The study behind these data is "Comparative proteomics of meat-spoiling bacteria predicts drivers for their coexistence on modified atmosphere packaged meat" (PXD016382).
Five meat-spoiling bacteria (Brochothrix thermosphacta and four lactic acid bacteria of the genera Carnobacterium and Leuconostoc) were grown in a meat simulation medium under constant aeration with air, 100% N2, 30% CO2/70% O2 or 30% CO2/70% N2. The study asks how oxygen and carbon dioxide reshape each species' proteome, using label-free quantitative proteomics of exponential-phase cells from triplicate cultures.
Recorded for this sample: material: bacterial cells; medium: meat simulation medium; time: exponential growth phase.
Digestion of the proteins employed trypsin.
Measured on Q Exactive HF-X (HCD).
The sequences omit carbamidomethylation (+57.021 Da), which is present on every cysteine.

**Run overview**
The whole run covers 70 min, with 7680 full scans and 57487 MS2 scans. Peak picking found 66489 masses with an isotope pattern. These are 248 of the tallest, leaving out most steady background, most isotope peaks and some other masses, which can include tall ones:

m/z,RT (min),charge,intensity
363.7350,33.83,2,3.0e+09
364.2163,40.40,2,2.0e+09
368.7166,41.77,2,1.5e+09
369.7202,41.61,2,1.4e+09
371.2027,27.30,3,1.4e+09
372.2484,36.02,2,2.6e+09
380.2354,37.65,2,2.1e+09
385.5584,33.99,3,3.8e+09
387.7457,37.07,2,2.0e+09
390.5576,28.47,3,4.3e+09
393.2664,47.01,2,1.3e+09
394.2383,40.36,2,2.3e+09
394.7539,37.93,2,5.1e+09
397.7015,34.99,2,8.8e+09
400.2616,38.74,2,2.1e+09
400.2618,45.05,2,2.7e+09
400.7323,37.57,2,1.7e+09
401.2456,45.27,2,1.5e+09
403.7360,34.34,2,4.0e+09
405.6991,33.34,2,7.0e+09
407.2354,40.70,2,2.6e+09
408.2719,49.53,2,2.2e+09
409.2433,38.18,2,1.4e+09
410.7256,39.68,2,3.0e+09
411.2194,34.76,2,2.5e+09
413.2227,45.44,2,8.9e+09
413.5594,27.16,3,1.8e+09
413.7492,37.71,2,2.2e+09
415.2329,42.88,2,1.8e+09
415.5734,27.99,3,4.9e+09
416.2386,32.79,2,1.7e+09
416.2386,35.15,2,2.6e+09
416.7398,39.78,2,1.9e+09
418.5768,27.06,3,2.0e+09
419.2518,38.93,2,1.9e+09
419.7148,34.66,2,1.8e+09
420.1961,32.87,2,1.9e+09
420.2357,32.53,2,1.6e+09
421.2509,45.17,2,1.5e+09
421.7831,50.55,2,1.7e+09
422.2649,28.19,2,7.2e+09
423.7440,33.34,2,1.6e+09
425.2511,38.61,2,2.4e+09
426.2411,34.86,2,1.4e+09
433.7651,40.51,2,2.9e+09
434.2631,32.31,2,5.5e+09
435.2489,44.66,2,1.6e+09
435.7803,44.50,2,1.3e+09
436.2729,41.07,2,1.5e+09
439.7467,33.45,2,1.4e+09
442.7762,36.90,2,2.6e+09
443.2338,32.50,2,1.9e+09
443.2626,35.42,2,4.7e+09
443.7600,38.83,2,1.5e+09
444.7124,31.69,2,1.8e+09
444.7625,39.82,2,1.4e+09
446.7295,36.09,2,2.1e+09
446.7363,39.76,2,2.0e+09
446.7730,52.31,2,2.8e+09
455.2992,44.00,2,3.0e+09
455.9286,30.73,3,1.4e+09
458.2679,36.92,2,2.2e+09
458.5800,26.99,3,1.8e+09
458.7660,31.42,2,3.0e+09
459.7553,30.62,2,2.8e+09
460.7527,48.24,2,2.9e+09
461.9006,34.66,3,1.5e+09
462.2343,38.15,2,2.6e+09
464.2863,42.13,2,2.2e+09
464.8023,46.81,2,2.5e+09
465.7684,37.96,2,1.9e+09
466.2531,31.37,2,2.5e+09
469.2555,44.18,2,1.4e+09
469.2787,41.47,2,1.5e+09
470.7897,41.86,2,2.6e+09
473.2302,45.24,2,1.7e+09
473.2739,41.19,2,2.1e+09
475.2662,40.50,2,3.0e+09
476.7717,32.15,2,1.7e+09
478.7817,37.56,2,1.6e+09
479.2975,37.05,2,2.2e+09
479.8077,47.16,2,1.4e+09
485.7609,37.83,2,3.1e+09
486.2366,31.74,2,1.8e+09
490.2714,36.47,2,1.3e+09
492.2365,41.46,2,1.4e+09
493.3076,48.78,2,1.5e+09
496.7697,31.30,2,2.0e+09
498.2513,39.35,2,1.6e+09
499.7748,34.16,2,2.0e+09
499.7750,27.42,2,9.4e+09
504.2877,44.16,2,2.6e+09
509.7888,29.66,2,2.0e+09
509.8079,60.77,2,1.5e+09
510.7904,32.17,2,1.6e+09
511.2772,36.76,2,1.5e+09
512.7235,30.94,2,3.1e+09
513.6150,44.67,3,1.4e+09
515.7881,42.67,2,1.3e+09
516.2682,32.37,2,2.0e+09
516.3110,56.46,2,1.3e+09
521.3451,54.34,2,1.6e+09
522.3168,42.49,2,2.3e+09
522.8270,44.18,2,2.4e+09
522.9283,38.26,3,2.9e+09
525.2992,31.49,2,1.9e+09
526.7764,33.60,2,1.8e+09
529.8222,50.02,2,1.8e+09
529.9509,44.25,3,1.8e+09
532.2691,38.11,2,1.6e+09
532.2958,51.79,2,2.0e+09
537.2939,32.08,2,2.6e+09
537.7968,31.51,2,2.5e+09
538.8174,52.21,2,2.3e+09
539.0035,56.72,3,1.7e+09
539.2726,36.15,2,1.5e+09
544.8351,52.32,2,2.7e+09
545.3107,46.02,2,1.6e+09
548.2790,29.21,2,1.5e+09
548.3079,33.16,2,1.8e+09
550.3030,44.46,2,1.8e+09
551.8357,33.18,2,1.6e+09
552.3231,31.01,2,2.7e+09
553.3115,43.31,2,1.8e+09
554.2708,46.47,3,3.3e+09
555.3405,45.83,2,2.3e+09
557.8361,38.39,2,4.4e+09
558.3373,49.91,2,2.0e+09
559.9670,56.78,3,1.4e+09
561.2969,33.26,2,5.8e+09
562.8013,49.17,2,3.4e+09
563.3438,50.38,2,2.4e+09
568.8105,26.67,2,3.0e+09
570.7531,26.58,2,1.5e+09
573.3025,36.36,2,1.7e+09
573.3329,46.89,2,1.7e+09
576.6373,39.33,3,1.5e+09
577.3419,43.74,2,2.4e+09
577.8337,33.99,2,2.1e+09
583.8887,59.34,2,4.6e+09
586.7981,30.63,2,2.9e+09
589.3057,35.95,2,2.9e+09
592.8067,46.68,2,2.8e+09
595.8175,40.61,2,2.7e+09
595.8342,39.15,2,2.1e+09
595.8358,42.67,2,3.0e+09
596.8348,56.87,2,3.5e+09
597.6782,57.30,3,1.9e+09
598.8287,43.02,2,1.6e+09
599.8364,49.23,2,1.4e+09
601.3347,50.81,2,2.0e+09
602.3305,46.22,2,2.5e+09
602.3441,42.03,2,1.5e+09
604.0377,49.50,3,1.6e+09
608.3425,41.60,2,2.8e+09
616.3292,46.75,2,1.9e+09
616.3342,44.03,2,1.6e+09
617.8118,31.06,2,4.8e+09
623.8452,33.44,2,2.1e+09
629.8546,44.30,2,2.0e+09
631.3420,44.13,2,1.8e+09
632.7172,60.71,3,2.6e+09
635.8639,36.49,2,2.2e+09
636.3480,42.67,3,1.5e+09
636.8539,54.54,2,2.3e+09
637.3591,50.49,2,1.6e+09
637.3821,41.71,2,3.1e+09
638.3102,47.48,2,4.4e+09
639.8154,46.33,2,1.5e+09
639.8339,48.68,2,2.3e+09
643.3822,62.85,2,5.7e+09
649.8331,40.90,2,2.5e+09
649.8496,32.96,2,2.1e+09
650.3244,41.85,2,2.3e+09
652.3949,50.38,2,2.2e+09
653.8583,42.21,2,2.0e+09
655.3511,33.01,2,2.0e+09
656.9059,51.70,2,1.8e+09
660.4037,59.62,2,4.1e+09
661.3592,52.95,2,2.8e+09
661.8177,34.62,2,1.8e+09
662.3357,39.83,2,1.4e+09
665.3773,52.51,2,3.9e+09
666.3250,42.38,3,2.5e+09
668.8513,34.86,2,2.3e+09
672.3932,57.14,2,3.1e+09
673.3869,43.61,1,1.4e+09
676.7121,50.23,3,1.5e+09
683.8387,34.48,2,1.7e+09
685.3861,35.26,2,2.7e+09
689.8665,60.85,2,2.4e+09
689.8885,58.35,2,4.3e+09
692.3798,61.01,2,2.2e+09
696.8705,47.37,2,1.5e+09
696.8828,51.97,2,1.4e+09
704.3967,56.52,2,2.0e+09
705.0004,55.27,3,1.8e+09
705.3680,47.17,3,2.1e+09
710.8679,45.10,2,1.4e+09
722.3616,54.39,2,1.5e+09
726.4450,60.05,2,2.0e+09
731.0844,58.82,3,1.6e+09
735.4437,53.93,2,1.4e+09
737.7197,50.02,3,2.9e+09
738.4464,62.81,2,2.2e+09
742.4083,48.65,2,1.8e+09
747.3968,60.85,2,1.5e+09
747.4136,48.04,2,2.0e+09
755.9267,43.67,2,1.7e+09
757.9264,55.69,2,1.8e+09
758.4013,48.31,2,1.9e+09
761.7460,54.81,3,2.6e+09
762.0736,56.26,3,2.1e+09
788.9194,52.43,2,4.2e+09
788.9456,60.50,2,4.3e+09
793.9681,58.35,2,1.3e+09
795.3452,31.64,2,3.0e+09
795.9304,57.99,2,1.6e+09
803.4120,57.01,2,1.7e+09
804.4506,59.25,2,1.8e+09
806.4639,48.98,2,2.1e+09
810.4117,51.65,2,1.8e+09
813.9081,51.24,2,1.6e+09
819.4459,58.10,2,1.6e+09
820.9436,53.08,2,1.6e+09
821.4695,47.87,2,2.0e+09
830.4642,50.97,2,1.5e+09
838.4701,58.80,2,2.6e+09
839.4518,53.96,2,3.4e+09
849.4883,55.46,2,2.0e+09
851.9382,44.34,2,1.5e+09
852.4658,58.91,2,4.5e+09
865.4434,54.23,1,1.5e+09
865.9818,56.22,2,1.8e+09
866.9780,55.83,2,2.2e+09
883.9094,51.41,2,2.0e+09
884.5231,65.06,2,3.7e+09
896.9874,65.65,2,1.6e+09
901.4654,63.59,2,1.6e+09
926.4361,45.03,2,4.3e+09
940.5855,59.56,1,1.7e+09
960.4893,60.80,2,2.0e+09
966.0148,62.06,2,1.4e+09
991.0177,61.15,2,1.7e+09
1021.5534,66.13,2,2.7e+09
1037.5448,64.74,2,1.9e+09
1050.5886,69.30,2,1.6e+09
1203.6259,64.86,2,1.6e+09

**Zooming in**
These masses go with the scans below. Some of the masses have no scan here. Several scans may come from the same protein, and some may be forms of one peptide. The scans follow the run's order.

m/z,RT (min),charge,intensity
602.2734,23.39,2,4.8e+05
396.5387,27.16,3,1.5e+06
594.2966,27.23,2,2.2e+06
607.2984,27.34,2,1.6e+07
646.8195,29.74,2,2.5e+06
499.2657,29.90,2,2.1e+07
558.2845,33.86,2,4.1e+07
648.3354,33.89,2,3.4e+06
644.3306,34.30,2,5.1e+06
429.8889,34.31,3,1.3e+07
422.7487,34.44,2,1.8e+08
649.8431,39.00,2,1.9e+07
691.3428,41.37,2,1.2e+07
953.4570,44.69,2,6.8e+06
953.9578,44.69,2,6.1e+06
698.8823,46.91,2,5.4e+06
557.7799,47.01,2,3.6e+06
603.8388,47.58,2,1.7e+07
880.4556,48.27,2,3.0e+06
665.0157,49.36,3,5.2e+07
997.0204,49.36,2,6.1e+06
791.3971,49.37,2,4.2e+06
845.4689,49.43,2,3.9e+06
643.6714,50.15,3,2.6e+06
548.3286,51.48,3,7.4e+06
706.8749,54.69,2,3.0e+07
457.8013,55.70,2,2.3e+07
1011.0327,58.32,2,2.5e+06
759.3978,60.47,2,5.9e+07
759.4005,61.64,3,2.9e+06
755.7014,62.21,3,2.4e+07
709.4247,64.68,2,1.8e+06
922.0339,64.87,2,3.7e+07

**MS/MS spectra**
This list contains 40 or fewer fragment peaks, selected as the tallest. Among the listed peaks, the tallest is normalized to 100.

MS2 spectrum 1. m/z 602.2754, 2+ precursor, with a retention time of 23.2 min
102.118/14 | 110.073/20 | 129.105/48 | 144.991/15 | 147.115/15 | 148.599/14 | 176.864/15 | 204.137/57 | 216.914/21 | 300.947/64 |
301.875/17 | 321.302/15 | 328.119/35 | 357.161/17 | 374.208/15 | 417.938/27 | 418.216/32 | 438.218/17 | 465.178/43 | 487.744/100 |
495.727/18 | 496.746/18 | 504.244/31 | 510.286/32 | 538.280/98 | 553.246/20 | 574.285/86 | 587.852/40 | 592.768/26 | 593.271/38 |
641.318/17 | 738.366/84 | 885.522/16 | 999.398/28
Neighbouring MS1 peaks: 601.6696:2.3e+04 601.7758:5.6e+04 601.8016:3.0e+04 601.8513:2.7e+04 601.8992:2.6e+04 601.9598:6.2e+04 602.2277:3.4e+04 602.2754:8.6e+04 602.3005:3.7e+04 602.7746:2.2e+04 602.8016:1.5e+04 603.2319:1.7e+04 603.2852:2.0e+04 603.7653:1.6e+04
Peak identities: none
Top candidate: no confident match

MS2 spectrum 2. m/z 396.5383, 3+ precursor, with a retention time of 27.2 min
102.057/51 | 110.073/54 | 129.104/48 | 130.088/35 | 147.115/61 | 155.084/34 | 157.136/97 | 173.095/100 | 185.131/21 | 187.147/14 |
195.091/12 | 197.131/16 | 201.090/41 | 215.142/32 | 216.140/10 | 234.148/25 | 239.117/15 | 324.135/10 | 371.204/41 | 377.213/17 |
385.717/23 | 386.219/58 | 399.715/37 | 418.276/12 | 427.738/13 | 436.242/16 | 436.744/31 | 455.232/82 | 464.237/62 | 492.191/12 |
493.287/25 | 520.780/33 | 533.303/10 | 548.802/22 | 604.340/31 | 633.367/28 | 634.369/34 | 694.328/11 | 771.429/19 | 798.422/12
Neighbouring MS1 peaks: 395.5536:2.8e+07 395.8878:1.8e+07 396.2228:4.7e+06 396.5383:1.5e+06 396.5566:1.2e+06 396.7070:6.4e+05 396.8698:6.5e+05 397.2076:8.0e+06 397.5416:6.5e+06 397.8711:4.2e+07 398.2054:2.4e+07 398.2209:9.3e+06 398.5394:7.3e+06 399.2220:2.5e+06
Peak identities: [(798.422, "y7"), (399.715, "y7++"), (102.057, "a1"), (215.142, "a2"), (110.073, "H immonium")]
Top candidate: EIM[Oxidation]VVSNHSR
Match confidence: 40%
Source protein: Mechanosensitive ion channel family protein (mscT, A0A291BZ52), if the peptide is right

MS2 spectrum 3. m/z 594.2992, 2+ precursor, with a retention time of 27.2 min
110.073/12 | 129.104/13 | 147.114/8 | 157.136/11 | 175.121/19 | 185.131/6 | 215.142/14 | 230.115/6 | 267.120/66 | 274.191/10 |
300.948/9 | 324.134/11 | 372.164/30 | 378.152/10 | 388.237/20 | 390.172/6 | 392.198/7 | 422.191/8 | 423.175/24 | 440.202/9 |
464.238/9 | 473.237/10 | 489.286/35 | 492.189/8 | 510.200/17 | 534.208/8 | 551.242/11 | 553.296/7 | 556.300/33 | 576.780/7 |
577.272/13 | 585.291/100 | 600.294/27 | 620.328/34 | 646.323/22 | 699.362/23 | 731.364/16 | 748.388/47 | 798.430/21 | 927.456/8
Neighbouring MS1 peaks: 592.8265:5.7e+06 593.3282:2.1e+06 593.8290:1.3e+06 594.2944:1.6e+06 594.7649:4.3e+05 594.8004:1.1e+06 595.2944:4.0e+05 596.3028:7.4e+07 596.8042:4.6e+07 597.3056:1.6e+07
Peak identities: [(175.121, "y1"), (600.294, "y5"), (699.362, "y6"), (798.430, "y7"), (473.237, "y8++"), (390.172, "b3"), (927.456, "y8-H2O"), (372.164, "b3-H2O"), (215.142, "a2"), (110.073, "H immonium")]
Top candidate: EIM[Oxidation]VVSNHSR
Match confidence: 90%
Source protein: Mechanosensitive ion channel family protein (mscT, A0A291BZ52)

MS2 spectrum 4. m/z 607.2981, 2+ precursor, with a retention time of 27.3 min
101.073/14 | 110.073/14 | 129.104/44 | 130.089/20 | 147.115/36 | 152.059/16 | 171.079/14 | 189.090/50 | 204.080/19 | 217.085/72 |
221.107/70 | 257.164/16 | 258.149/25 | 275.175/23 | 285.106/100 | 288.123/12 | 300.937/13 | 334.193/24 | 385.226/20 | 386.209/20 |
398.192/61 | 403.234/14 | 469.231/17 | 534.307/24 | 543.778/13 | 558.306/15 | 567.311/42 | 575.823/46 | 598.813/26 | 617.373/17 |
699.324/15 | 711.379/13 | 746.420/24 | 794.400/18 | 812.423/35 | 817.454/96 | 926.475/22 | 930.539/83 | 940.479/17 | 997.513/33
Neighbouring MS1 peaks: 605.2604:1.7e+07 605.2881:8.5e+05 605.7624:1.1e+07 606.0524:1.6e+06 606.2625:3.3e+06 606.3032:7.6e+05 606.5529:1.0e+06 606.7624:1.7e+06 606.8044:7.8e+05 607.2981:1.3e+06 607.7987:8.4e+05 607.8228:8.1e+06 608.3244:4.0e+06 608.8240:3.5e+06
Peak identities: [(147.115, "y1"), (711.379, "y6"), (812.423, "y7"), (926.475, "y8"), (997.513, "y9"), (217.085, "b2"), (288.123, "b3"), (129.104, "y1-H2O"), (130.089, "y1-NH3"), (189.090, "a2")]
Top candidate: SEANTNSYTVK
Match confidence: 99%
Source protein: Peptidoglycan hydrolase (BTBSAS_20194, A0A2X0QIA0)

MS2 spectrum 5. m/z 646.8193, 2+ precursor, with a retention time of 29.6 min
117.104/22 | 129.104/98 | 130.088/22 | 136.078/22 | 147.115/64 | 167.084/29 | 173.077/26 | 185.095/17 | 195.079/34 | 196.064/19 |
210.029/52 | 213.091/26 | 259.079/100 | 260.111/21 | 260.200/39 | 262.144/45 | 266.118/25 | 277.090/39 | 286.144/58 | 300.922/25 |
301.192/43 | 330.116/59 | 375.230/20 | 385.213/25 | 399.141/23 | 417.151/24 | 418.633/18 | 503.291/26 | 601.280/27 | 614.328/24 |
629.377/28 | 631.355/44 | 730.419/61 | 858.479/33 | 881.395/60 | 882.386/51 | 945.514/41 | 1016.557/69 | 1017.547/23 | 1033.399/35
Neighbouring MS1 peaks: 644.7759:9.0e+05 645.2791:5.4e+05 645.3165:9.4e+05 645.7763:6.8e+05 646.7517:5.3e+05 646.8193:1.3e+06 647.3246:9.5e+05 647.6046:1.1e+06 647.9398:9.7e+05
Peak identities: [(147.115, "y1"), (260.200, "y2"), (375.230, "y3"), (503.291, "y4"), (631.355, "y5"), (730.419, "y6"), (858.479, "y7"), (945.514, "y8"), (1016.557, "y9"), (277.090, "b2"), (129.104, "y1-H2O"), (130.088, "y1-NH3"), (614.328, "y5-NH3"), (213.091, "b2-CH4SO"), (259.079, "b2-H2O"), (330.116, "b3-H2O"), (417.151, "b4-H2O")]
Top candidate: EM[Oxidation]ASQVQQDIK
Match confidence: 99%
Source protein: Ribosome-dependent mRNA endonuclease (CNY62_06380, A0A1D2LCW6)

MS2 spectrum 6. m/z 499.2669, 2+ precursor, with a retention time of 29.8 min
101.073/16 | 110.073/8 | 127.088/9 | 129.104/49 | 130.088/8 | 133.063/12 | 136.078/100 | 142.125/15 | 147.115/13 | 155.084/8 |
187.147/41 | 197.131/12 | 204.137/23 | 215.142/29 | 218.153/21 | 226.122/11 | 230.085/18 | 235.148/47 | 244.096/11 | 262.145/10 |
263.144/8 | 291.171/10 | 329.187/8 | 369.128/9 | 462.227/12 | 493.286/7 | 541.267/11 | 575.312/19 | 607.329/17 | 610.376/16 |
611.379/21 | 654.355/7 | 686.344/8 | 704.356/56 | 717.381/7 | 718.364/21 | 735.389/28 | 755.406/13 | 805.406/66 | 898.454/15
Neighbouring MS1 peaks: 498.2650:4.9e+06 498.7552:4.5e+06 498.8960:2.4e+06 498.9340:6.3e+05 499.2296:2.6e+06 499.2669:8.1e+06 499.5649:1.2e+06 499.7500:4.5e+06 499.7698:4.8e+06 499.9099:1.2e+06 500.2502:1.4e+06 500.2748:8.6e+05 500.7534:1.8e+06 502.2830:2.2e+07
Peak identities: [(147.115, "y1"), (218.153, "y2"), (493.286, "y4"), (607.329, "y5"), (735.389, "y6"), (898.454, "y7"), (263.144, "b2"), (129.104, "y1-H2O"), (130.088, "y1-NH3"), (329.187, "y3-NH3"), (718.364, "y6-NH3"), (235.148, "a2"), (101.073, "Q immonium"), (136.078, "Y immonium")]
Top candidate: VYQNFQAK
Match confidence: 99%
Source protein: Mechanosensitive ion channel family protein (mscT, A0A291BZ52)
Likely co-fragmented peptide: DQTLSYSGK (2+, m/z 499.75): y2 204.137, b2 244.096, y3 291.171, y5 541.267, y6 654.355, y7 755.406

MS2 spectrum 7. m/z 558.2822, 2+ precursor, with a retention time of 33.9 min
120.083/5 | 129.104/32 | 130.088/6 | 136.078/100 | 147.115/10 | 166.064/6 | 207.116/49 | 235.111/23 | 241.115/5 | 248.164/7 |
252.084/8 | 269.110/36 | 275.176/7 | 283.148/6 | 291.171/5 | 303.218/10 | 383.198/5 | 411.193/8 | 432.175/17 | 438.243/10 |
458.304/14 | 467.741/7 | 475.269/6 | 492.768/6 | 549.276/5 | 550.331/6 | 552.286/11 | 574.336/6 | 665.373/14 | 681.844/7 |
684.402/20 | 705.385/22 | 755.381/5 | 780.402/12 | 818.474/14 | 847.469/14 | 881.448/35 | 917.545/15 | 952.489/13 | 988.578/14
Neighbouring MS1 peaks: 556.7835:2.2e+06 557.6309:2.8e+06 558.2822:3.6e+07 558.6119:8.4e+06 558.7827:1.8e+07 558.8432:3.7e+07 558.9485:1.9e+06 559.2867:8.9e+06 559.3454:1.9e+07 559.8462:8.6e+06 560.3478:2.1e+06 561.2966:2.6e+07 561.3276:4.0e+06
Peak identities: [(147.115, "y1"), (275.176, "y3"), (438.243, "y4"), (552.286, "y5"), (665.373, "y6"), (780.402, "y7"), (881.448, "y8"), (952.489, "y9"), (235.111, "b2"), (129.104, "y1-H2O"), (130.088, "y1-NH3"), (467.741, "y9-H2O++"), (207.116, "a2"), (549.276, "precursor-H2O++"), (136.078, "Y immonium")]
Top candidate: YATDINYGAK
Match confidence: 99%
Source protein: Peptidoglycan hydrolase (BTBSAS_20194, A0A2X0QIA0)
Likely co-fragmented peptide: KAVITLAEGSK (2+, m/z 558.84): y3 291.171, y7 705.385, y8 818.474, y9 917.545, y10 988.578

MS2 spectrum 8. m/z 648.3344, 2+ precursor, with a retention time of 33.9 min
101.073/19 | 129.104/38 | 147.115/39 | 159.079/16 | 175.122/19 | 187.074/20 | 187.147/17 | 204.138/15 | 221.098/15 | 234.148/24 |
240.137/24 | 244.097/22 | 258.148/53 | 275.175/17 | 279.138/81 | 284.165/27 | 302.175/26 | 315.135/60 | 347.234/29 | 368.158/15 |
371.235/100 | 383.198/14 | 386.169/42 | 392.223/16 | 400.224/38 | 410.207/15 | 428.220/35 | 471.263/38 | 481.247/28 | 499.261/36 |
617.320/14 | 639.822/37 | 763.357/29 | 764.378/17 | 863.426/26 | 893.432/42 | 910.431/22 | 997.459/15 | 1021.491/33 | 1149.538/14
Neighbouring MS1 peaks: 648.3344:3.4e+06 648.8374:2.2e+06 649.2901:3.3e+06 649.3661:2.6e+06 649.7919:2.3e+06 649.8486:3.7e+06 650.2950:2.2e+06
Peak identities: [(147.115, "y1"), (275.175, "y2"), (617.320, "b5"), (893.432, "b7"), (1021.491, "b8"), (129.104, "y1-H2O"), (258.148, "y2-NH3"), (639.822, "precursor-NH3++"), (101.073, "Q immonium")]
Top candidate: RMEVTFEQQK
Match confidence: 90%
Source protein: Signal transduction histidine-protein kinase ArlS (BTBSAS_20221, A0A1D2KQU3)

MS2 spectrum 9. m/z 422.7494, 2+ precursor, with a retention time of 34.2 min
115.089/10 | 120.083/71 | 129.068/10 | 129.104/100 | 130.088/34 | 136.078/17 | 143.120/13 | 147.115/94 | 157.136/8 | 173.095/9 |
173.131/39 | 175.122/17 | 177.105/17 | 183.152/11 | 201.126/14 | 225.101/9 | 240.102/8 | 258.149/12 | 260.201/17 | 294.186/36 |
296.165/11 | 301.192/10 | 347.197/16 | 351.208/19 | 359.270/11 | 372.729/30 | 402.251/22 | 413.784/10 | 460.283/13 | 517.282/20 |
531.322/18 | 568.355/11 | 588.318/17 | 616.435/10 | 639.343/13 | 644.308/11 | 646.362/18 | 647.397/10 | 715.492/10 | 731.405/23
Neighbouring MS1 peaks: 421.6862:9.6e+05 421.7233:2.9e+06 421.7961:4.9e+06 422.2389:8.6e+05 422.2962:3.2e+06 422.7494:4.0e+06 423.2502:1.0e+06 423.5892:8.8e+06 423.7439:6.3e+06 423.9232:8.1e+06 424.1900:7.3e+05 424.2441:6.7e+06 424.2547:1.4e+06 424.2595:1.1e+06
Peak identities: [(147.115, "y1"), (731.405, "y7"), (130.088, "y1-NH3"), (143.120, "a2")]
Top candidate: IGEIEGVK
Match confidence: 60%
Next best: EALAIAEK (20%)
Another sequence also explains some of the peaks.
Source protein: 2-amino-4-hydroxy-6-hydroxymethyldihydropteridine diphosphokinase (folK, A0A2X0QMZ7), if the peptide is right

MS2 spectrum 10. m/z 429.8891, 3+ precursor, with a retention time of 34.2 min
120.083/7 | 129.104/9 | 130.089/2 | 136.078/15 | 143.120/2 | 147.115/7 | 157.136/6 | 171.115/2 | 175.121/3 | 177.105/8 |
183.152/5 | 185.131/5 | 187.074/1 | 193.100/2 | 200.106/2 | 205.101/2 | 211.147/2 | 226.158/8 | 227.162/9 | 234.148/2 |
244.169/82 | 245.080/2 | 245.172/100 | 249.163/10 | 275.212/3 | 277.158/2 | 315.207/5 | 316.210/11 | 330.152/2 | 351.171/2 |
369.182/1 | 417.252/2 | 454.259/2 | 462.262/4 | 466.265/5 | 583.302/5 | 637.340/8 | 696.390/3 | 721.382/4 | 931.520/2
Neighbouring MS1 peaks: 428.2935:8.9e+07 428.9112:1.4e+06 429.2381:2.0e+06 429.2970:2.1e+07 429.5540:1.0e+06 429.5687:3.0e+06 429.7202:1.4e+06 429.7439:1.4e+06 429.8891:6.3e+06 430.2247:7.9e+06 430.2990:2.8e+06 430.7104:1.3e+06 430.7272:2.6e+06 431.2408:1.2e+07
Peak identities: [(175.121, "y1"), (454.259, "y4"), (583.302, "y5"), (696.390, "y6"), (185.131, "b2"), (157.136, "a2"), (136.078, "Y immonium")]
Top candidate: IADEYIEAHAR
Match confidence: 90%
Source protein: Ribosome-dependent mRNA endonuclease (CNY62_06380, A0A1D2LCW6)

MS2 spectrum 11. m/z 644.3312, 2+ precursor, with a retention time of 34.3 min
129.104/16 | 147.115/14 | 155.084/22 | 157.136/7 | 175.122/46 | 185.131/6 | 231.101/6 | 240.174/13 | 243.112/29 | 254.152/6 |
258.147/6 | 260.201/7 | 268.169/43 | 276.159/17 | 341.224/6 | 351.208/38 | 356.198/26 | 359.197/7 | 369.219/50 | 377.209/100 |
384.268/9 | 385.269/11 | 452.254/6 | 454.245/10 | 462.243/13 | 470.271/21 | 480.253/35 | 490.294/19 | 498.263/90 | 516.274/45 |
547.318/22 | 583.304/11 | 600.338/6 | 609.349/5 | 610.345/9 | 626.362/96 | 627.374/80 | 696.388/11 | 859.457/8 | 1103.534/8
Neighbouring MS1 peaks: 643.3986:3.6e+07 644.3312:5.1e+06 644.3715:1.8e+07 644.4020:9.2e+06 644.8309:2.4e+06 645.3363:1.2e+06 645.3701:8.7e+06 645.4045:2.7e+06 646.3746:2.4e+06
The same neutral mass as scan 10, at another charge and at about the same time. Shared peaks include that scan's b2, y1, y5 and y6.
Peak identities: [(175.122, "y1"), (583.304, "y5"), (696.388, "y6"), (859.457, "y7"), (1103.534, "y9"), (185.131, "b2"), (157.136, "a2")]
Top candidate: IADEYIEAHAR
Match confidence: 90%
Source protein: Ribosome-dependent mRNA endonuclease (CNY62_06380, A0A1D2LCW6)

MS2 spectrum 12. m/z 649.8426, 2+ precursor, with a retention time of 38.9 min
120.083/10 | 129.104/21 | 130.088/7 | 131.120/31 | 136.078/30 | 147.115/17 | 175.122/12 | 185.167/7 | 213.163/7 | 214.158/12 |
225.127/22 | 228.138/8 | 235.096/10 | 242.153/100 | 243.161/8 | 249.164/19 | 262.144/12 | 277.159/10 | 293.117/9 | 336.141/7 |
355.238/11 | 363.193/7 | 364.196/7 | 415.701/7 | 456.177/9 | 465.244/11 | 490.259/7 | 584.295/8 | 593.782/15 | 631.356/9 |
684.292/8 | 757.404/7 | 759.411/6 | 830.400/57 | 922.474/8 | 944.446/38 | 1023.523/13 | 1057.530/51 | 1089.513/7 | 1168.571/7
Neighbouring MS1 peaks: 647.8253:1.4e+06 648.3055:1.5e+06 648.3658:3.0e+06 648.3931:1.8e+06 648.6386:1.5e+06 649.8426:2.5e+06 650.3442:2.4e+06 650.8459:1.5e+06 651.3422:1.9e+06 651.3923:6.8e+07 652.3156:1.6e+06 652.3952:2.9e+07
Peak identities: [(147.115, "y1"), (262.144, "y2"), (490.259, "y4"), (830.400, "y7"), (415.701, "y7++"), (944.446, "y8"), (1057.530, "y9"), (242.153, "b2"), (355.238, "b3"), (129.104, "y1-H2O"), (130.088, "y1-NH3"), (1168.571, "y10-NH3"), (584.295, "y10-H2O++"), (225.127, "b2-NH3"), (214.158, "a2"), (228.138, "int IN"), (456.177, "int PNED"), (684.292, "int PNEDID")]
Top candidate: IQINPNEDIDK
Match confidence: 99%
Source protein: Mechanosensitive ion channel family protein (mscT, A0A291BZ52)

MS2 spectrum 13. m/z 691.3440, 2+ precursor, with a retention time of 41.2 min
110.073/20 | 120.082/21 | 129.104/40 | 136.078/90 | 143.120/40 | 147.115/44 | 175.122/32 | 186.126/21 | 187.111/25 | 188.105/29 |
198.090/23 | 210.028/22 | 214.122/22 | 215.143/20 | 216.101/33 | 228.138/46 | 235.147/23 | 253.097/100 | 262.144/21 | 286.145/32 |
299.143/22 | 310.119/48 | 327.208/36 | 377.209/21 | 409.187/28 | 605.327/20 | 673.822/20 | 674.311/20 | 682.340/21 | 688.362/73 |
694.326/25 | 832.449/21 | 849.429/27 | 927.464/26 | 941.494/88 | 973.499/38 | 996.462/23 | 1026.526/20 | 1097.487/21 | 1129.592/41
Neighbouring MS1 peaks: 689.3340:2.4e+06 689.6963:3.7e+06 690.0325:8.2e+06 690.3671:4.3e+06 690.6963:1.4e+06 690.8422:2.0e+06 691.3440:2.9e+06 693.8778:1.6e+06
Peak identities: [(147.115, "y1"), (262.144, "y2"), (688.362, "y6"), (973.499, "y9"), (1129.592, "y11"), (253.097, "b2"), (310.119, "b3"), (409.187, "b4"), (694.326, "b7"), (129.104, "y1-H2O"), (682.340, "precursor-H2O++"), (214.122, "int GVG"), (286.145, "int GID"), (327.208, "int GVGI"), (110.073, "H immonium")]
Top candidate: DHGVGIDPSELDK
Match confidence: 99%
Source protein: Signal transduction histidine-protein kinase ArlS (BTBSAS_20221, A0A1D2KQU3)

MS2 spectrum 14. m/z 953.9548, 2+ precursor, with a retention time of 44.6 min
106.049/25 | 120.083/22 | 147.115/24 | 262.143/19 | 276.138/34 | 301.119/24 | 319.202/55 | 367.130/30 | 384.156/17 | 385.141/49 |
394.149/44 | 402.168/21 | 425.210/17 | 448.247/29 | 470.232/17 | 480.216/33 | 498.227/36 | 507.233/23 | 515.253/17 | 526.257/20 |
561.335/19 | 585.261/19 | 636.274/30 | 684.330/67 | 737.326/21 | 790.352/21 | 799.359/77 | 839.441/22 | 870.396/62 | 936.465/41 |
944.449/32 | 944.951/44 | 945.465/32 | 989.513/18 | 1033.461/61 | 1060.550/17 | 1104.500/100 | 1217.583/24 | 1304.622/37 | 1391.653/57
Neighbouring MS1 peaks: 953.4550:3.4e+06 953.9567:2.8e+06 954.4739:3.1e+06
Peak identities: [(147.115, "y1"), (262.143, "y2"), (425.210, "y3"), (526.257, "y4"), (684.330, "y6"), (799.359, "y7"), (870.396, "y8"), (1033.461, "y9"), (1104.500, "y10"), (1217.583, "y11"), (1304.622, "y12"), (1391.653, "y13"), (301.119, "b3"), (402.168, "b4"), (515.253, "b5"), (384.156, "b4-H2O"), (385.141, "b4-NH3"), (498.227, "b5-NH3"), (585.261, "b6-NH3"), (944.449, "precursor-H2O++"), (944.951, "precursor-H2O++ isotope")]
Top candidate: QGDTLSSIAYAN[Deamidated]GTTYDK picked at isotope +1
Match confidence: 90%
Source protein: Peptidoglycan hydrolase (BTBSAS_20194, A0A2X0QIA0)

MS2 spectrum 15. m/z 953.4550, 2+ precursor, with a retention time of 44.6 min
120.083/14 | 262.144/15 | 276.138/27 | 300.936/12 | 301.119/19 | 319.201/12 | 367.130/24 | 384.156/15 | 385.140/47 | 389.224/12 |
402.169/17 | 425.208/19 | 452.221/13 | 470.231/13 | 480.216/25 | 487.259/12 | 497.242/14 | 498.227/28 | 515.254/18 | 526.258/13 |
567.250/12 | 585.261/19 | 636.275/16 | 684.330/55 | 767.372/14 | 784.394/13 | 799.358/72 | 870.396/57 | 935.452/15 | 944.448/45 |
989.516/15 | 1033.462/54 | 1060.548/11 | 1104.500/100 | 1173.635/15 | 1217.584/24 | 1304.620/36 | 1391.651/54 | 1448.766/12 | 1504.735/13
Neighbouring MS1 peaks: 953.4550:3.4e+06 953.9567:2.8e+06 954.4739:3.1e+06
Peak identities: [(262.144, "y2"), (425.208, "y3"), (526.258, "y4"), (684.330, "y6"), (799.358, "y7"), (870.396, "y8"), (1033.462, "y9"), (1104.500, "y10"), (1217.584, "y11"), (1304.620, "y12"), (1391.651, "y13"), (1504.735, "y14"), (301.119, "b3"), (402.169, "b4"), (515.254, "b5"), (384.156, "b4-H2O"), (385.140, "b4-NH3"), (497.242, "b5-H2O"), (498.227, "b5-NH3"), (585.261, "b6-NH3"), (784.394, "b8-H2O"), (487.259, "a5"), (944.448, "precursor-H2O++")]
Top candidate: QGDTLSSIAYAN[Deamidated]GTTYDK
Match confidence: 99%
Source protein: Peptidoglycan hydrolase (BTBSAS_20194, A0A2X0QIA0)

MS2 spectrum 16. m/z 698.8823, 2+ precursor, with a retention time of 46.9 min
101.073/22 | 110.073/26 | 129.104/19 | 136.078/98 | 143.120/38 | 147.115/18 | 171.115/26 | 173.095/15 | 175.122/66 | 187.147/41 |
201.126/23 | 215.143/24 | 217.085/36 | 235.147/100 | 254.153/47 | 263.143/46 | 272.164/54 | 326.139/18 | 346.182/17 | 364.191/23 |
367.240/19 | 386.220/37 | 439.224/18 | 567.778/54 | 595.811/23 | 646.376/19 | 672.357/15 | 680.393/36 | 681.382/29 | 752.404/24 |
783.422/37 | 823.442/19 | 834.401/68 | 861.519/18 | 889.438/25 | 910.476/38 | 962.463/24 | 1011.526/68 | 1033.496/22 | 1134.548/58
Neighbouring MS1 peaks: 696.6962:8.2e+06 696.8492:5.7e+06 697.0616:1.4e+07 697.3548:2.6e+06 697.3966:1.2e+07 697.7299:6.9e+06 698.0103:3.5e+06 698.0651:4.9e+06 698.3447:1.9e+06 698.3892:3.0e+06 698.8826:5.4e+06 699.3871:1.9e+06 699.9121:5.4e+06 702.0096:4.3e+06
Peak identities: [(175.122, "y1"), (386.220, "y3"), (646.376, "y5"), (326.139, "b3-NH3"), (201.126, "a2"), (254.153, "int GTI-H2O"), (272.164, "int GTI"), (110.073, "H immonium")]
Top candidate: DLNGTIHFIPNR
Match confidence: 90%
Source protein: Mechanosensitive ion channel family protein (mscT, A0A291BZ52)

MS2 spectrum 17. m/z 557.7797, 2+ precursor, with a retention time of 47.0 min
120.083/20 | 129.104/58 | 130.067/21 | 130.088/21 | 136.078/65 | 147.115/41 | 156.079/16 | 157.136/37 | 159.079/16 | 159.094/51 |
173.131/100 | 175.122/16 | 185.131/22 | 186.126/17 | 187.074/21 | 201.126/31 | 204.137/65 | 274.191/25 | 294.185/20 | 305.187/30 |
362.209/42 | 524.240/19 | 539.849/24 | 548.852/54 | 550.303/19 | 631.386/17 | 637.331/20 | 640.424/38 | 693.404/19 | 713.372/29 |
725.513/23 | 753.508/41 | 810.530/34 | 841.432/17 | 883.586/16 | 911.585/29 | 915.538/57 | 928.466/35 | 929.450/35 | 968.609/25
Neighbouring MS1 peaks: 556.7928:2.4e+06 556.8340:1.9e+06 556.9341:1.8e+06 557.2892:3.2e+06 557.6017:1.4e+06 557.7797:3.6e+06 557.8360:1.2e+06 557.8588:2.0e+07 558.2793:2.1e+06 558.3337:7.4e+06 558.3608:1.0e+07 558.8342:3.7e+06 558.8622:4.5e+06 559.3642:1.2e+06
Peak identities: [(175.122, "y1"), (274.191, "y2"), (550.303, "y4"), (713.372, "y5"), (841.432, "y6"), (928.466, "y7"), (120.083, "F immonium"), (136.078, "Y immonium"), (159.094, "W immonium")]
Top candidate: WSQYFEVR
Match confidence: 99%
Source protein: MFS transporter (BTBSAS_160055, A0A1D2L004)
Likely co-fragmented peptide: RLGISLLGTGK (2+, m/z 557.86): y1 147.115, y2 204.137, y3 305.187, y4 362.209, b6 640.424, b7 753.508, b8 810.530, b9 911.585, b10 968.609

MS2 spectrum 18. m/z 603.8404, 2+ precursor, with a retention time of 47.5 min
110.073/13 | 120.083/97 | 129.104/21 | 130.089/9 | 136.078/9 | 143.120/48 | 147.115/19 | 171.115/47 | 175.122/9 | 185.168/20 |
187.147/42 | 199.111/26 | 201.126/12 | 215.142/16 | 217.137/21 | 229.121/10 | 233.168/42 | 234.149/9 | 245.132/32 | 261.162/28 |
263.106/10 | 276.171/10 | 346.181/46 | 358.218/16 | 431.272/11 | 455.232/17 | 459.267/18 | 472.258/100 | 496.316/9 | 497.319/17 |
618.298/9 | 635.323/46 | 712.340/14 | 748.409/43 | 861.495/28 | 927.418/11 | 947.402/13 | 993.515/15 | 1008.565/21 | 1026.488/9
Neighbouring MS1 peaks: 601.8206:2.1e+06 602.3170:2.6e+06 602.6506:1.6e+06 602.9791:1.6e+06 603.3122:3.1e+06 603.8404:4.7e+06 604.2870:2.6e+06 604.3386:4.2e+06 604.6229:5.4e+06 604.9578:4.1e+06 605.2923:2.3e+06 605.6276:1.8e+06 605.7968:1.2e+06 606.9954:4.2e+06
Peak identities: [(147.115, "y1"), (261.162, "y2"), (472.258, "y4"), (635.323, "y5"), (748.409, "y6"), (861.495, "y7"), (1008.565, "y8"), (199.111, "b2"), (346.181, "b3"), (459.267, "b4"), (129.104, "y1-H2O"), (130.089, "y1-NH3"), (455.232, "y4-NH3"), (618.298, "y5-NH3"), (171.115, "a2"), (431.272, "a4"), (217.137, "int PF-CO"), (245.132, "int PF"), (358.218, "int PFI"), (120.083, "F immonium"), (136.078, "Y immonium")]
Top candidate: TPFIIYPNNK
Match confidence: 99%
Source protein: Peptidoglycan hydrolase (BTBSAS_20194, A0A2X0QIA0)

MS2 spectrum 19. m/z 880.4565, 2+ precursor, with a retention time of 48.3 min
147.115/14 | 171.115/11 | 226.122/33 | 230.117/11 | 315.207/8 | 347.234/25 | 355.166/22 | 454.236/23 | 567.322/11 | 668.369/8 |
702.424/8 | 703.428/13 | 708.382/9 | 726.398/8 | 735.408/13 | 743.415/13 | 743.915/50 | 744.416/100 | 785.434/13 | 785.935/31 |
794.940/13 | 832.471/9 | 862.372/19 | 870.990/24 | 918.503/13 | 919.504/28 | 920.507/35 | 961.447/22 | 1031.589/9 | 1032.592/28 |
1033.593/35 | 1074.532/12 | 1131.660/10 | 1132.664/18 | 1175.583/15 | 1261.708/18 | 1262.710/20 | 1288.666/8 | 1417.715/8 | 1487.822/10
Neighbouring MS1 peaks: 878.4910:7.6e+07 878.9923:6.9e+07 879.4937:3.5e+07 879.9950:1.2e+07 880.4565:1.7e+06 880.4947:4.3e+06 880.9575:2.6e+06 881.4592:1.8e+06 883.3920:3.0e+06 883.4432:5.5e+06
Peak identities: [(862.372, "y7"), (961.447, "y8"), (1074.532, "y9"), (1175.583, "y10"), (1288.666, "y11"), (1417.715, "y12"), (230.117, "b3"), (454.236, "b5-H2O"), (567.322, "b6-H2O"), (668.369, "b7-H2O")]
Top candidate: TAGIELTIVSNNNEER
Match confidence: 90%
Source protein: Putative phosphatase (yqeG, A0A2X0S1L9)

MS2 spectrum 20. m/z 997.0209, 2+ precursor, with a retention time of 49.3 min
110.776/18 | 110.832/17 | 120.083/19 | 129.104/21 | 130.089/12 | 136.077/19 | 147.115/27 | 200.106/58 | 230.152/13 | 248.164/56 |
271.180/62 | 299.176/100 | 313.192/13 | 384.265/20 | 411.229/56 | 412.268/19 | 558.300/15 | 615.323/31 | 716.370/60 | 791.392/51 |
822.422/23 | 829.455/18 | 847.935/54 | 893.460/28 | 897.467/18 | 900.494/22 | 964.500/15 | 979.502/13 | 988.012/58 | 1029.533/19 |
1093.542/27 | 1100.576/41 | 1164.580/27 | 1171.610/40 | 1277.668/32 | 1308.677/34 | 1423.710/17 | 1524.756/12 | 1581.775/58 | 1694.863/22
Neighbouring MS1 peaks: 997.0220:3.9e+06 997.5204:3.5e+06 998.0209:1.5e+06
Peak identities: [(147.115, "y1"), (248.164, "y2"), (411.229, "y3"), (558.300, "y4"), (615.323, "y5"), (716.370, "y6"), (829.455, "y7"), (900.494, "y8"), (1029.533, "y9"), (1100.576, "y10"), (1171.610, "y11"), (1308.677, "y12"), (1423.710, "y13"), (1524.756, "y14"), (1581.775, "y15"), (791.392, "y15++"), (1694.863, "y16"), (847.935, "y16++"), (897.467, "y17++"), (200.106, "b3"), (299.176, "b4"), (822.422, "b9"), (893.460, "b10"), (964.500, "b11"), (1093.542, "b12"), (1164.580, "b13"), (1277.668, "b14"), (129.104, "y1-H2O"), (130.089, "y1-NH3"), (230.152, "y2-H2O"), (271.180, "a4"), (988.012, "precursor-H2O++"), (120.083, "F immonium"), (136.077, "Y immonium")]
Top candidate: AGAVIGTDHAAEAITGFYTK
Match confidence: 99%
Source protein: NH(3)-dependent NAD(+) synthetase (nadE, A0A1D2LV42)

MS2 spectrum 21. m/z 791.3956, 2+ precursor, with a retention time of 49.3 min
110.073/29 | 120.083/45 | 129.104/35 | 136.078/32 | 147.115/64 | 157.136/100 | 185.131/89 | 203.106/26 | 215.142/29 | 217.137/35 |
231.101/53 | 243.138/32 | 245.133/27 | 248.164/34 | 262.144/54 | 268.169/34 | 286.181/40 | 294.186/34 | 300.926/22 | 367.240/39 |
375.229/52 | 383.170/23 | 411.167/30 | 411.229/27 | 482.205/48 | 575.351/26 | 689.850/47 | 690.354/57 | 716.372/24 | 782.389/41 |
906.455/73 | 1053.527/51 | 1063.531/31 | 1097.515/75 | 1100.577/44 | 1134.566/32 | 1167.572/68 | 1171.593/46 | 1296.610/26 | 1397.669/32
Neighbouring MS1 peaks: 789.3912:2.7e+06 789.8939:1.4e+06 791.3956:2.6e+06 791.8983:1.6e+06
Compared with scan 20, this peptide measures about 411.25 Da lighter. The two peak together, so the shorter may have broken off the longer in the ion source. The peaks in common include that scan's y1, y2, y3, y6 and y10. Moved by the same mass: that scan's b9 to 411.167 (b4 here), b10 to 482.205 (b5 here).
Peak identities: [(147.115, "y1"), (248.164, "y2"), (411.229, "y3"), (716.372, "y6"), (1100.577, "y10"), (411.167, "b4"), (482.205, "b5"), (129.104, "y1-H2O"), (383.170, "a4"), (782.389, "precursor-H2O++"), (268.169, "int AIT-H2O"), (286.181, "int AIT"), (110.073, "H immonium"), (120.083, "F immonium"), (136.078, "Y immonium")]
Top candidate: GTDHAAEAITGFYTK
Match confidence: 90%
Source protein: NH(3)-dependent NAD(+) synthetase (nadE, A0A1D2LV42)

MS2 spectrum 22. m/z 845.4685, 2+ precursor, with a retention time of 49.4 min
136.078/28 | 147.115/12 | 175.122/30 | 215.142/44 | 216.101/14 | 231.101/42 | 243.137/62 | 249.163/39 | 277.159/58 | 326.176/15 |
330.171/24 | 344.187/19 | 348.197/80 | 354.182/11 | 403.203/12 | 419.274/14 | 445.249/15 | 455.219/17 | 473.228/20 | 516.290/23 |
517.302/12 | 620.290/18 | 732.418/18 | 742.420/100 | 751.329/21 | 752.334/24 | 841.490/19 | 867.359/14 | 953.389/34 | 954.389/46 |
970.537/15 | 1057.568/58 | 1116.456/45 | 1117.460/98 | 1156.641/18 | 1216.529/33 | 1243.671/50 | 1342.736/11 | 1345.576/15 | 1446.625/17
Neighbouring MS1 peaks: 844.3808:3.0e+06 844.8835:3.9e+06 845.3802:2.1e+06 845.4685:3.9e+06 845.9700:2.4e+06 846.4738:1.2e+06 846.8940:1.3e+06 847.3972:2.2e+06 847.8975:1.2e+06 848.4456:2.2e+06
Peak identities: [(147.115, "y1"), (517.302, "y4"), (742.420, "y6"), (841.490, "y7"), (970.537, "y8"), (1057.568, "y9"), (1156.641, "y10"), (1243.671, "y11"), (1342.736, "y12"), (277.159, "b2"), (348.197, "b3"), (516.290, "b5-H2O"), (249.163, "a2"), (326.176, "int EVP"), (354.182, "int PQQ"), (136.078, "Y immonium")]
Top candidate: IYAVSVSEVPQQLEK
Match confidence: 99%
Source protein: Oligo-alpha-mannoside phosphotransferase system enzyme IIB (gmuB, A0A1D2KES4)
Likely co-fragmented peptide: LETEVYSDMGSWDR (2+, m/z 844.38): y1 175.122, b2 243.137, b3 344.187, b4 473.228, y5 620.290, y6 751.329, y8 953.389, y9 1116.456

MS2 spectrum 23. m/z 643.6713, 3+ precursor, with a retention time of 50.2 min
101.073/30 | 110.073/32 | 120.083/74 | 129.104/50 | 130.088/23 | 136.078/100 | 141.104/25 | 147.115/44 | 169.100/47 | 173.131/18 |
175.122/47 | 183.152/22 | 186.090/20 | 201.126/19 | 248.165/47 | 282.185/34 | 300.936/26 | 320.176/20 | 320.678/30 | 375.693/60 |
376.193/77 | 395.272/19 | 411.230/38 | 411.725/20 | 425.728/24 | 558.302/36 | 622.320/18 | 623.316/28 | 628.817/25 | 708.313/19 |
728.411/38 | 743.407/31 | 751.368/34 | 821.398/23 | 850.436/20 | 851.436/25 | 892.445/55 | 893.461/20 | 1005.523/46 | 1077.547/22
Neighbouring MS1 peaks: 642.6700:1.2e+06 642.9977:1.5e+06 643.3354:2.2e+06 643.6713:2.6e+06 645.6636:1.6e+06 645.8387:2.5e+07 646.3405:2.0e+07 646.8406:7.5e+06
Peak identities: none
Top candidate: none found

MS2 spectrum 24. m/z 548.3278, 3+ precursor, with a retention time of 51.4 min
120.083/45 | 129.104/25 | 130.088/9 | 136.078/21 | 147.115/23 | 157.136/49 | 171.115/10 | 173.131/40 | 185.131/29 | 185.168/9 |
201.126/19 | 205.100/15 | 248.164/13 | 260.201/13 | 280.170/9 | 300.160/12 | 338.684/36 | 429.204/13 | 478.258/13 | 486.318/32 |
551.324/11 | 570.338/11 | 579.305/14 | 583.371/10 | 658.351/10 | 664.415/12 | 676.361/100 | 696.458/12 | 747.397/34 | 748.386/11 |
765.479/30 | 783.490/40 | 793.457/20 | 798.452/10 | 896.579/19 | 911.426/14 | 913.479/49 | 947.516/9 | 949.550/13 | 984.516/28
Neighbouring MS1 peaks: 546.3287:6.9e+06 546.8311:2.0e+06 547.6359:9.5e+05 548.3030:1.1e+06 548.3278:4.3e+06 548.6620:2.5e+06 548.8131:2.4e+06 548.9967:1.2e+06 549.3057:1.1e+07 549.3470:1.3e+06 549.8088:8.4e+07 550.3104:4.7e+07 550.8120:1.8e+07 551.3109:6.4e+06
Peak identities: [(147.115, "y1"), (248.164, "y2"), (478.258, "y4"), (579.305, "y5"), (676.361, "y6"), (338.684, "y6++"), (747.397, "y7"), (947.516, "y9"), (486.318, "b4"), (583.371, "b5"), (696.458, "b6"), (783.490, "b7"), (896.579, "b8"), (129.104, "y1-H2O"), (130.088, "y1-NH3"), (658.351, "y6-H2O"), (765.479, "b7-H2O"), (157.136, "int IA-CO"), (173.131, "int LS-CO"), (185.131, "int IA"), (201.126, "int LS"), (300.160, "int PTT"), (429.204, "int PTTE")]
Top candidate: KLLMPLSIAPTTETK
Match confidence: 99%
Source protein: Mechanosensitive ion channel family protein (mscT, A0A291BZ52)

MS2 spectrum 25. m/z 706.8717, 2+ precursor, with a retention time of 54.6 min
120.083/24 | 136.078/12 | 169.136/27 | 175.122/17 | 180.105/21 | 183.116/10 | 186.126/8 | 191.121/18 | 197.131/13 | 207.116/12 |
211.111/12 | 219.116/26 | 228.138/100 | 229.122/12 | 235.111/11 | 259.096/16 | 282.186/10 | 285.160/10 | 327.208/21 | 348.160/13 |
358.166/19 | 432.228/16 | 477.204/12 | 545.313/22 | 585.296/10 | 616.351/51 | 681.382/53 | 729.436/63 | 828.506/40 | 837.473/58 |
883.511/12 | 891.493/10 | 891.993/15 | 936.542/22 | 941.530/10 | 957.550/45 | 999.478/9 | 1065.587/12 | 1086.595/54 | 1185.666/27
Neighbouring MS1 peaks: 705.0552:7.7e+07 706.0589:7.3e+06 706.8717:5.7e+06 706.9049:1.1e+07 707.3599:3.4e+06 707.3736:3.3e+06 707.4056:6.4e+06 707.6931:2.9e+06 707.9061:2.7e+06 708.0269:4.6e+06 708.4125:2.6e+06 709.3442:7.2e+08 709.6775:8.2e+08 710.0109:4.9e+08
Peak identities: [(175.122, "y1"), (681.382, "y5"), (837.473, "y7"), (936.542, "y8"), (1065.587, "y9"), (219.116, "b2"), (348.160, "b3"), (477.204, "b4"), (191.121, "a2"), (358.166, "int EEV"), (120.083, "F immonium"), (136.078, "Y immonium")]
Top candidate: FAEEVGVPFVYR
Match confidence: 99%
Source protein: Putative phosphatase (yqeG, A0A2X0S1L9)
Likely co-fragmented peptide: LNVEEVIALQER (2+, m/z 706.90): b2 228.138, b3 327.208, y3 432.228, y4 545.313, b5 585.296, y5 616.351, y6 729.436, y7 828.506, y8 957.550, y9 1086.595, y10 1185.666

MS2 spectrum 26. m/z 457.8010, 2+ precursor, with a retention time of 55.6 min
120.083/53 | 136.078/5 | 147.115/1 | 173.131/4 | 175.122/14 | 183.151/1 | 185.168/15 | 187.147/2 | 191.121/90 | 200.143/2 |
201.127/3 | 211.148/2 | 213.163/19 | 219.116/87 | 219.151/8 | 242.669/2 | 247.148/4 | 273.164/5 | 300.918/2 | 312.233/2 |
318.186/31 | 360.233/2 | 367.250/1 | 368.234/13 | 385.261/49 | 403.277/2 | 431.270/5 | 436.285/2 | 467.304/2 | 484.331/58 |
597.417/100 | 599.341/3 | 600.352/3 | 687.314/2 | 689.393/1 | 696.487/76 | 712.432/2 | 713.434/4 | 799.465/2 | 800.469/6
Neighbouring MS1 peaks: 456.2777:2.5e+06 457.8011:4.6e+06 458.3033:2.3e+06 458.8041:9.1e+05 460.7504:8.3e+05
Peak identities: [(175.122, "y1"), (385.261, "y3"), (484.331, "y4"), (242.669, "y4++"), (597.417, "y5"), (696.487, "y6"), (219.116, "b2"), (318.186, "b3"), (431.270, "b4"), (367.250, "y3-H2O"), (368.234, "y3-NH3"), (467.304, "y4-NH3"), (191.121, "a2"), (403.277, "a4"), (183.151, "int PL-CO"), (185.168, "int VL-CO"), (211.148, "int PL"), (213.163, "int VL"), (219.151, "int FV-CO"), (247.148, "int FV"), (312.233, "int VLV"), (360.233, "int FVL"), (120.083, "F immonium")]
Top candidate: AFVLVPLR
Match confidence: 99%
Source protein: 2-amino-4-hydroxy-6-hydroxymethyldihydropteridine diphosphokinase (folK, A0A2X0QMZ7)

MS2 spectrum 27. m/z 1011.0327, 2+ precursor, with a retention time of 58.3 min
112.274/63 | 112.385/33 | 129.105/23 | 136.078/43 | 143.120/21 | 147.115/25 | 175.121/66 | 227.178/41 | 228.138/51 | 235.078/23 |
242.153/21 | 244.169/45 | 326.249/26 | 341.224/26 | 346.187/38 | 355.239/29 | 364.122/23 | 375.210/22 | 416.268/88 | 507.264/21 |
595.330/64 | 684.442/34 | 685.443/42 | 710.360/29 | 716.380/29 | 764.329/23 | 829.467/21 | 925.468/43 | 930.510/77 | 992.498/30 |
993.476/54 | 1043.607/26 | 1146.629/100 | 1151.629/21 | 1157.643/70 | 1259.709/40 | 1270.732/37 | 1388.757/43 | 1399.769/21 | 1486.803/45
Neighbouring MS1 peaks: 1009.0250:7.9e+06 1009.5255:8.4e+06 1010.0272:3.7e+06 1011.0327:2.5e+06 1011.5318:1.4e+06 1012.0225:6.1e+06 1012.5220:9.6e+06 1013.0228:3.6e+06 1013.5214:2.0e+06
Peak identities: [(175.121, "y1"), (346.187, "y3"), (716.380, "y6"), (829.467, "y7"), (930.510, "y8"), (1043.607, "y9"), (1157.643, "y10"), (1270.732, "y11"), (1399.769, "y12"), (1486.803, "y13"), (341.224, "int INI"), (136.078, "Y immonium")]
Top candidate: YSNGLSEINITLEQIGNR
Match confidence: 99%
Source protein: Signal transduction histidine-protein kinase ArlS (BTBSAS_20221, A0A1D2KQU3)

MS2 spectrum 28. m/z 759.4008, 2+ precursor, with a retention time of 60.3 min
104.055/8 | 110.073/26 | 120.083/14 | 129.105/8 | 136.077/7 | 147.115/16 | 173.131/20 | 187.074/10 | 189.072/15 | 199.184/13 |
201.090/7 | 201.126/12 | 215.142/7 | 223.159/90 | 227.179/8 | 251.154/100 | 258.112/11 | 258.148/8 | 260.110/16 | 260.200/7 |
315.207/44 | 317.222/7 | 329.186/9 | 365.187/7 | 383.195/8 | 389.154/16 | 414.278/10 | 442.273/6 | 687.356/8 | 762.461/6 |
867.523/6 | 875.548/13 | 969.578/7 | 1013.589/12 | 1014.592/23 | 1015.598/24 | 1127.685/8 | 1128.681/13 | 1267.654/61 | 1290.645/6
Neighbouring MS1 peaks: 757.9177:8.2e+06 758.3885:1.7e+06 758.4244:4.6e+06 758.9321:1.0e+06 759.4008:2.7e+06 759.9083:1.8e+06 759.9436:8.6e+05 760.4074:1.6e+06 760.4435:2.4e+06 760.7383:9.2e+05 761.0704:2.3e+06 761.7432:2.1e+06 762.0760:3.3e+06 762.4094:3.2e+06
Peak identities: [(147.115, "y1"), (1267.654, "y10"), (251.154, "b2"), (223.159, "a2"), (110.073, "H immonium"), (120.083, "F immonium")]
Top candidate: HLPITVFDDFWK
Match confidence: 60%
Source protein: NH(3)-dependent NAD(+) synthetase (nadE, A0A1D2LV42), if the peptide is right

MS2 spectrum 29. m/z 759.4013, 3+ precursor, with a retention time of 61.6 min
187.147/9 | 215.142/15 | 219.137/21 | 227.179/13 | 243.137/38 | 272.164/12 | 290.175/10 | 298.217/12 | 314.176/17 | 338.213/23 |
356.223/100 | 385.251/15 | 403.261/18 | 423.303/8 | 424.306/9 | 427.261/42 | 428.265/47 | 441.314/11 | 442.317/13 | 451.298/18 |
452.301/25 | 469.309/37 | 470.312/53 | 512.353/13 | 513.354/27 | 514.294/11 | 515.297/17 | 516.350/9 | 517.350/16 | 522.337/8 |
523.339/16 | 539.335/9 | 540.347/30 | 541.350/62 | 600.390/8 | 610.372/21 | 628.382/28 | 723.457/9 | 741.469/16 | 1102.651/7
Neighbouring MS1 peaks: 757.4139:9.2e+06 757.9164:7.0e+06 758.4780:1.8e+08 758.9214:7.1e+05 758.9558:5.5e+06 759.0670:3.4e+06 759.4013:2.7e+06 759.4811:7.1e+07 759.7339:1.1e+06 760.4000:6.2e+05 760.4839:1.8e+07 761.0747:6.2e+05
Peak identities: none
Top candidate: no confident match

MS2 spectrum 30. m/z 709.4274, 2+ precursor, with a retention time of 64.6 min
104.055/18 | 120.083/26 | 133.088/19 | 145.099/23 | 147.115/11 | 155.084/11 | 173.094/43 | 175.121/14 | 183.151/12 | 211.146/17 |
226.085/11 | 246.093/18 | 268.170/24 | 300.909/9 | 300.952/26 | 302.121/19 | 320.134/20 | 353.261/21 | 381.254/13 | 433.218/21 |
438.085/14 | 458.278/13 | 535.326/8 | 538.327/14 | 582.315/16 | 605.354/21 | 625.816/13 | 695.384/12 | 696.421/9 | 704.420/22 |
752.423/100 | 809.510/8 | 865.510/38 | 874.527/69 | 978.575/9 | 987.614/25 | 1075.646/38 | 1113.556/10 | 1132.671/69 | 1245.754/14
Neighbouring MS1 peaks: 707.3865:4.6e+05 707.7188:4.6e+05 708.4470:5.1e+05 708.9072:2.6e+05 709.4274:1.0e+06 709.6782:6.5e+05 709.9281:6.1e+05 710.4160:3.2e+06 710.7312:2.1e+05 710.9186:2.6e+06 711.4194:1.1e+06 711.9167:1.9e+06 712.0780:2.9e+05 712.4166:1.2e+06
Peak identities: [(175.121, "y1"), (582.315, "y4"), (752.423, "y6"), (865.510, "y7"), (1075.646, "y9"), (538.327, "y9++"), (1132.671, "y10"), (1245.754, "y11"), (173.094, "b2"), (155.084, "b2-H2O"), (268.170, "b3-H2O"), (535.326, "b6-H2O"), (145.099, "a2"), (183.151, "int PL-CO"), (211.146, "int PL"), (381.254, "int IGPL"), (104.055, "M immonium")]
Top candidate: TAIGPLIGIYLMR
Match confidence: 99%
Source protein: MFS transporter (BTBSAS_160055, A0A1D2L004)

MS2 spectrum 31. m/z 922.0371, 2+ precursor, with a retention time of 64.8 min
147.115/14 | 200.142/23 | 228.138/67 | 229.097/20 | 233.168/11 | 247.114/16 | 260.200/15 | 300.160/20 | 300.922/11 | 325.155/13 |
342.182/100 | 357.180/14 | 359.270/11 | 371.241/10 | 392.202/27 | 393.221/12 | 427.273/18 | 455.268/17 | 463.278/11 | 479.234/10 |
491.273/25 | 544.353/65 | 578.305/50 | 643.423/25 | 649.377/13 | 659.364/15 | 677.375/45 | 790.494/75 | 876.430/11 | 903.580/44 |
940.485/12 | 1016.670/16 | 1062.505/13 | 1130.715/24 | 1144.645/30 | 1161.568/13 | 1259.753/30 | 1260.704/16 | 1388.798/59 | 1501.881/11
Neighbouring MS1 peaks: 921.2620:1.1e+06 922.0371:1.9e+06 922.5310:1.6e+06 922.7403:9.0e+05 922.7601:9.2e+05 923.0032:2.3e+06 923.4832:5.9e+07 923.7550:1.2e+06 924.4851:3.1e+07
Peak identities: [(147.115, "y1"), (260.200, "y2"), (359.270, "y3"), (544.353, "y5"), (643.423, "y6"), (790.494, "y7"), (903.580, "y8"), (1016.670, "y9"), (1130.715, "y10"), (1259.753, "y11"), (1388.798, "y12"), (1501.881, "y13"), (228.138, "b2"), (342.182, "b3"), (455.268, "b4"), (940.485, "b8"), (325.155, "b3-NH3"), (200.142, "a2"), (427.273, "a4"), (229.097, "int NN"), (357.180, "int NIE")]
Top candidate: INNIEENLIFVGQVLK
Match confidence: 99%
Source protein: Peptidoglycan hydrolase (BTBSAS_20194, A0A2X0QIA0)

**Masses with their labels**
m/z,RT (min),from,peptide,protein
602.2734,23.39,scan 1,no label,-
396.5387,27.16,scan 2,EIM[Oxidation]VVSNHSR (only a guess),"mscT, if the peptide is right"
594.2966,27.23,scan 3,EIM[Oxidation]VVSNHSR,mscT
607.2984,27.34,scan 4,SEANTNSYTVK,Peptidoglycan hydrolase (A0A2X0QIA0)
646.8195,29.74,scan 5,EM[Oxidation]ASQVQQDIK,Ribosome-dependent mRNA endonuclease (A0A1D2LCW6)
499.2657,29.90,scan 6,VYQNFQAK,mscT
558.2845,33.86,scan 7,YATDINYGAK,Peptidoglycan hydrolase (A0A2X0QIA0)
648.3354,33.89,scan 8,RMEVTFEQQK,Signal transduction histidine-protein kinase ArlS (A0A1D2KQU3)
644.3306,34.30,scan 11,IADEYIEAHAR,Ribosome-dependent mRNA endonuclease (A0A1D2LCW6)
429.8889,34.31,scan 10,IADEYIEAHAR,Ribosome-dependent mRNA endonuclease (A0A1D2LCW6)
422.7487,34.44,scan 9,IGEIEGVK (uncertain),"folK, if the peptide is right"
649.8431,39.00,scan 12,IQINPNEDIDK,mscT
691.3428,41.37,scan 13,DHGVGIDPSELDK,Signal transduction histidine-protein kinase ArlS (A0A1D2KQU3)
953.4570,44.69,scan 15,QGDTLSSIAYAN[Deamidated]GTTYDK,Peptidoglycan hydrolase (A0A2X0QIA0)
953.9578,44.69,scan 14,QGDTLSSIAYAN[Deamidated]GTTYDK picked at isotope +1,Peptidoglycan hydrolase (A0A2X0QIA0)
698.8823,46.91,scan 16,DLNGTIHFIPNR,mscT
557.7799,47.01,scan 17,WSQYFEVR,MFS transporter (A0A1D2L004)
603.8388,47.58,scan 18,TPFIIYPNNK,Peptidoglycan hydrolase (A0A2X0QIA0)
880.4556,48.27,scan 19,TAGIELTIVSNNNEER,yqeG
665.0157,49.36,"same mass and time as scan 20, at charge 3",AGAVIGTDHAAEAITGFYTK,nadE
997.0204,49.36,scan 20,AGAVIGTDHAAEAITGFYTK,nadE
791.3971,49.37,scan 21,GTDHAAEAITGFYTK,nadE
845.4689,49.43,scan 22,IYAVSVSEVPQQLEK,gmuB
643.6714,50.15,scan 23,no label,-
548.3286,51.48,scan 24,KLLMPLSIAPTTETK,mscT
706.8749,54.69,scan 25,FAEEVGVPFVYR,yqeG
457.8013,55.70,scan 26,AFVLVPLR,folK
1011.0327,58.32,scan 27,YSNGLSEINITLEQIGNR,Signal transduction histidine-protein kinase ArlS (A0A1D2KQU3)
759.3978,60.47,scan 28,HLPITVFDDFWK (uncertain),"nadE, if the peptide is right"
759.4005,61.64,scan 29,no label,-
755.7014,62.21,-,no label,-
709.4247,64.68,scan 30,TAIGPLIGIYLMR,MFS transporter (A0A1D2L004)
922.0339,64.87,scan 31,INNIEENLIFVGQVLK,Peptidoglycan hydrolase (A0A2X0QIA0)

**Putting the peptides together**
- Scans 3, 6, 12, 16 and 24: 5 peptides of Mechanosensitive ion channel family protein (mscT, A0A291BZ52). These scans cover residues 170-191, 200-210 and 270-292 of its 292 residues. Scan 2 may belong here too.
- Scans 4, 7, 14, 15, 18 and 31: 5 peptides of Peptidoglycan hydrolase (BTBSAS_20194, A0A2X0QIA0). These scans cover residues 27-37, 59-74, 256-265, 323-332 and 375-392 of its 475 residues.
- Scans 5, 10 and 11: 2 peptides of Ribosome-dependent mRNA endonuclease (CNY62_06380, A0A1D2LCW6). These scans cover residues 80-90 and 131-141 of its 173 residues.
- Scans 8, 13 and 27: 3 peptides of Signal transduction histidine-protein kinase ArlS (BTBSAS_20221, A0A1D2KQU3). These scans cover residues 243-252, 381-398 and 405-417 of its 491 residues.
- Scans 17 and 30: 2 peptides of MFS transporter (BTBSAS_160055, A0A1D2L004). These scans cover residues 147-159 and 200-207 of its 392 residues.
- Scans 19 and 25: 2 peptides of Putative phosphatase (yqeG, A0A2X0S1L9). These scans cover residues 59-74 and 78-89 of its 173 residues.
- Scans 20 and 21: 2 peptides of NH(3)-dependent NAD(+) synthetase (nadE, A0A1D2LV42). These scans cover residues 153-172 of its 274 residues. Scan 28 may belong here too.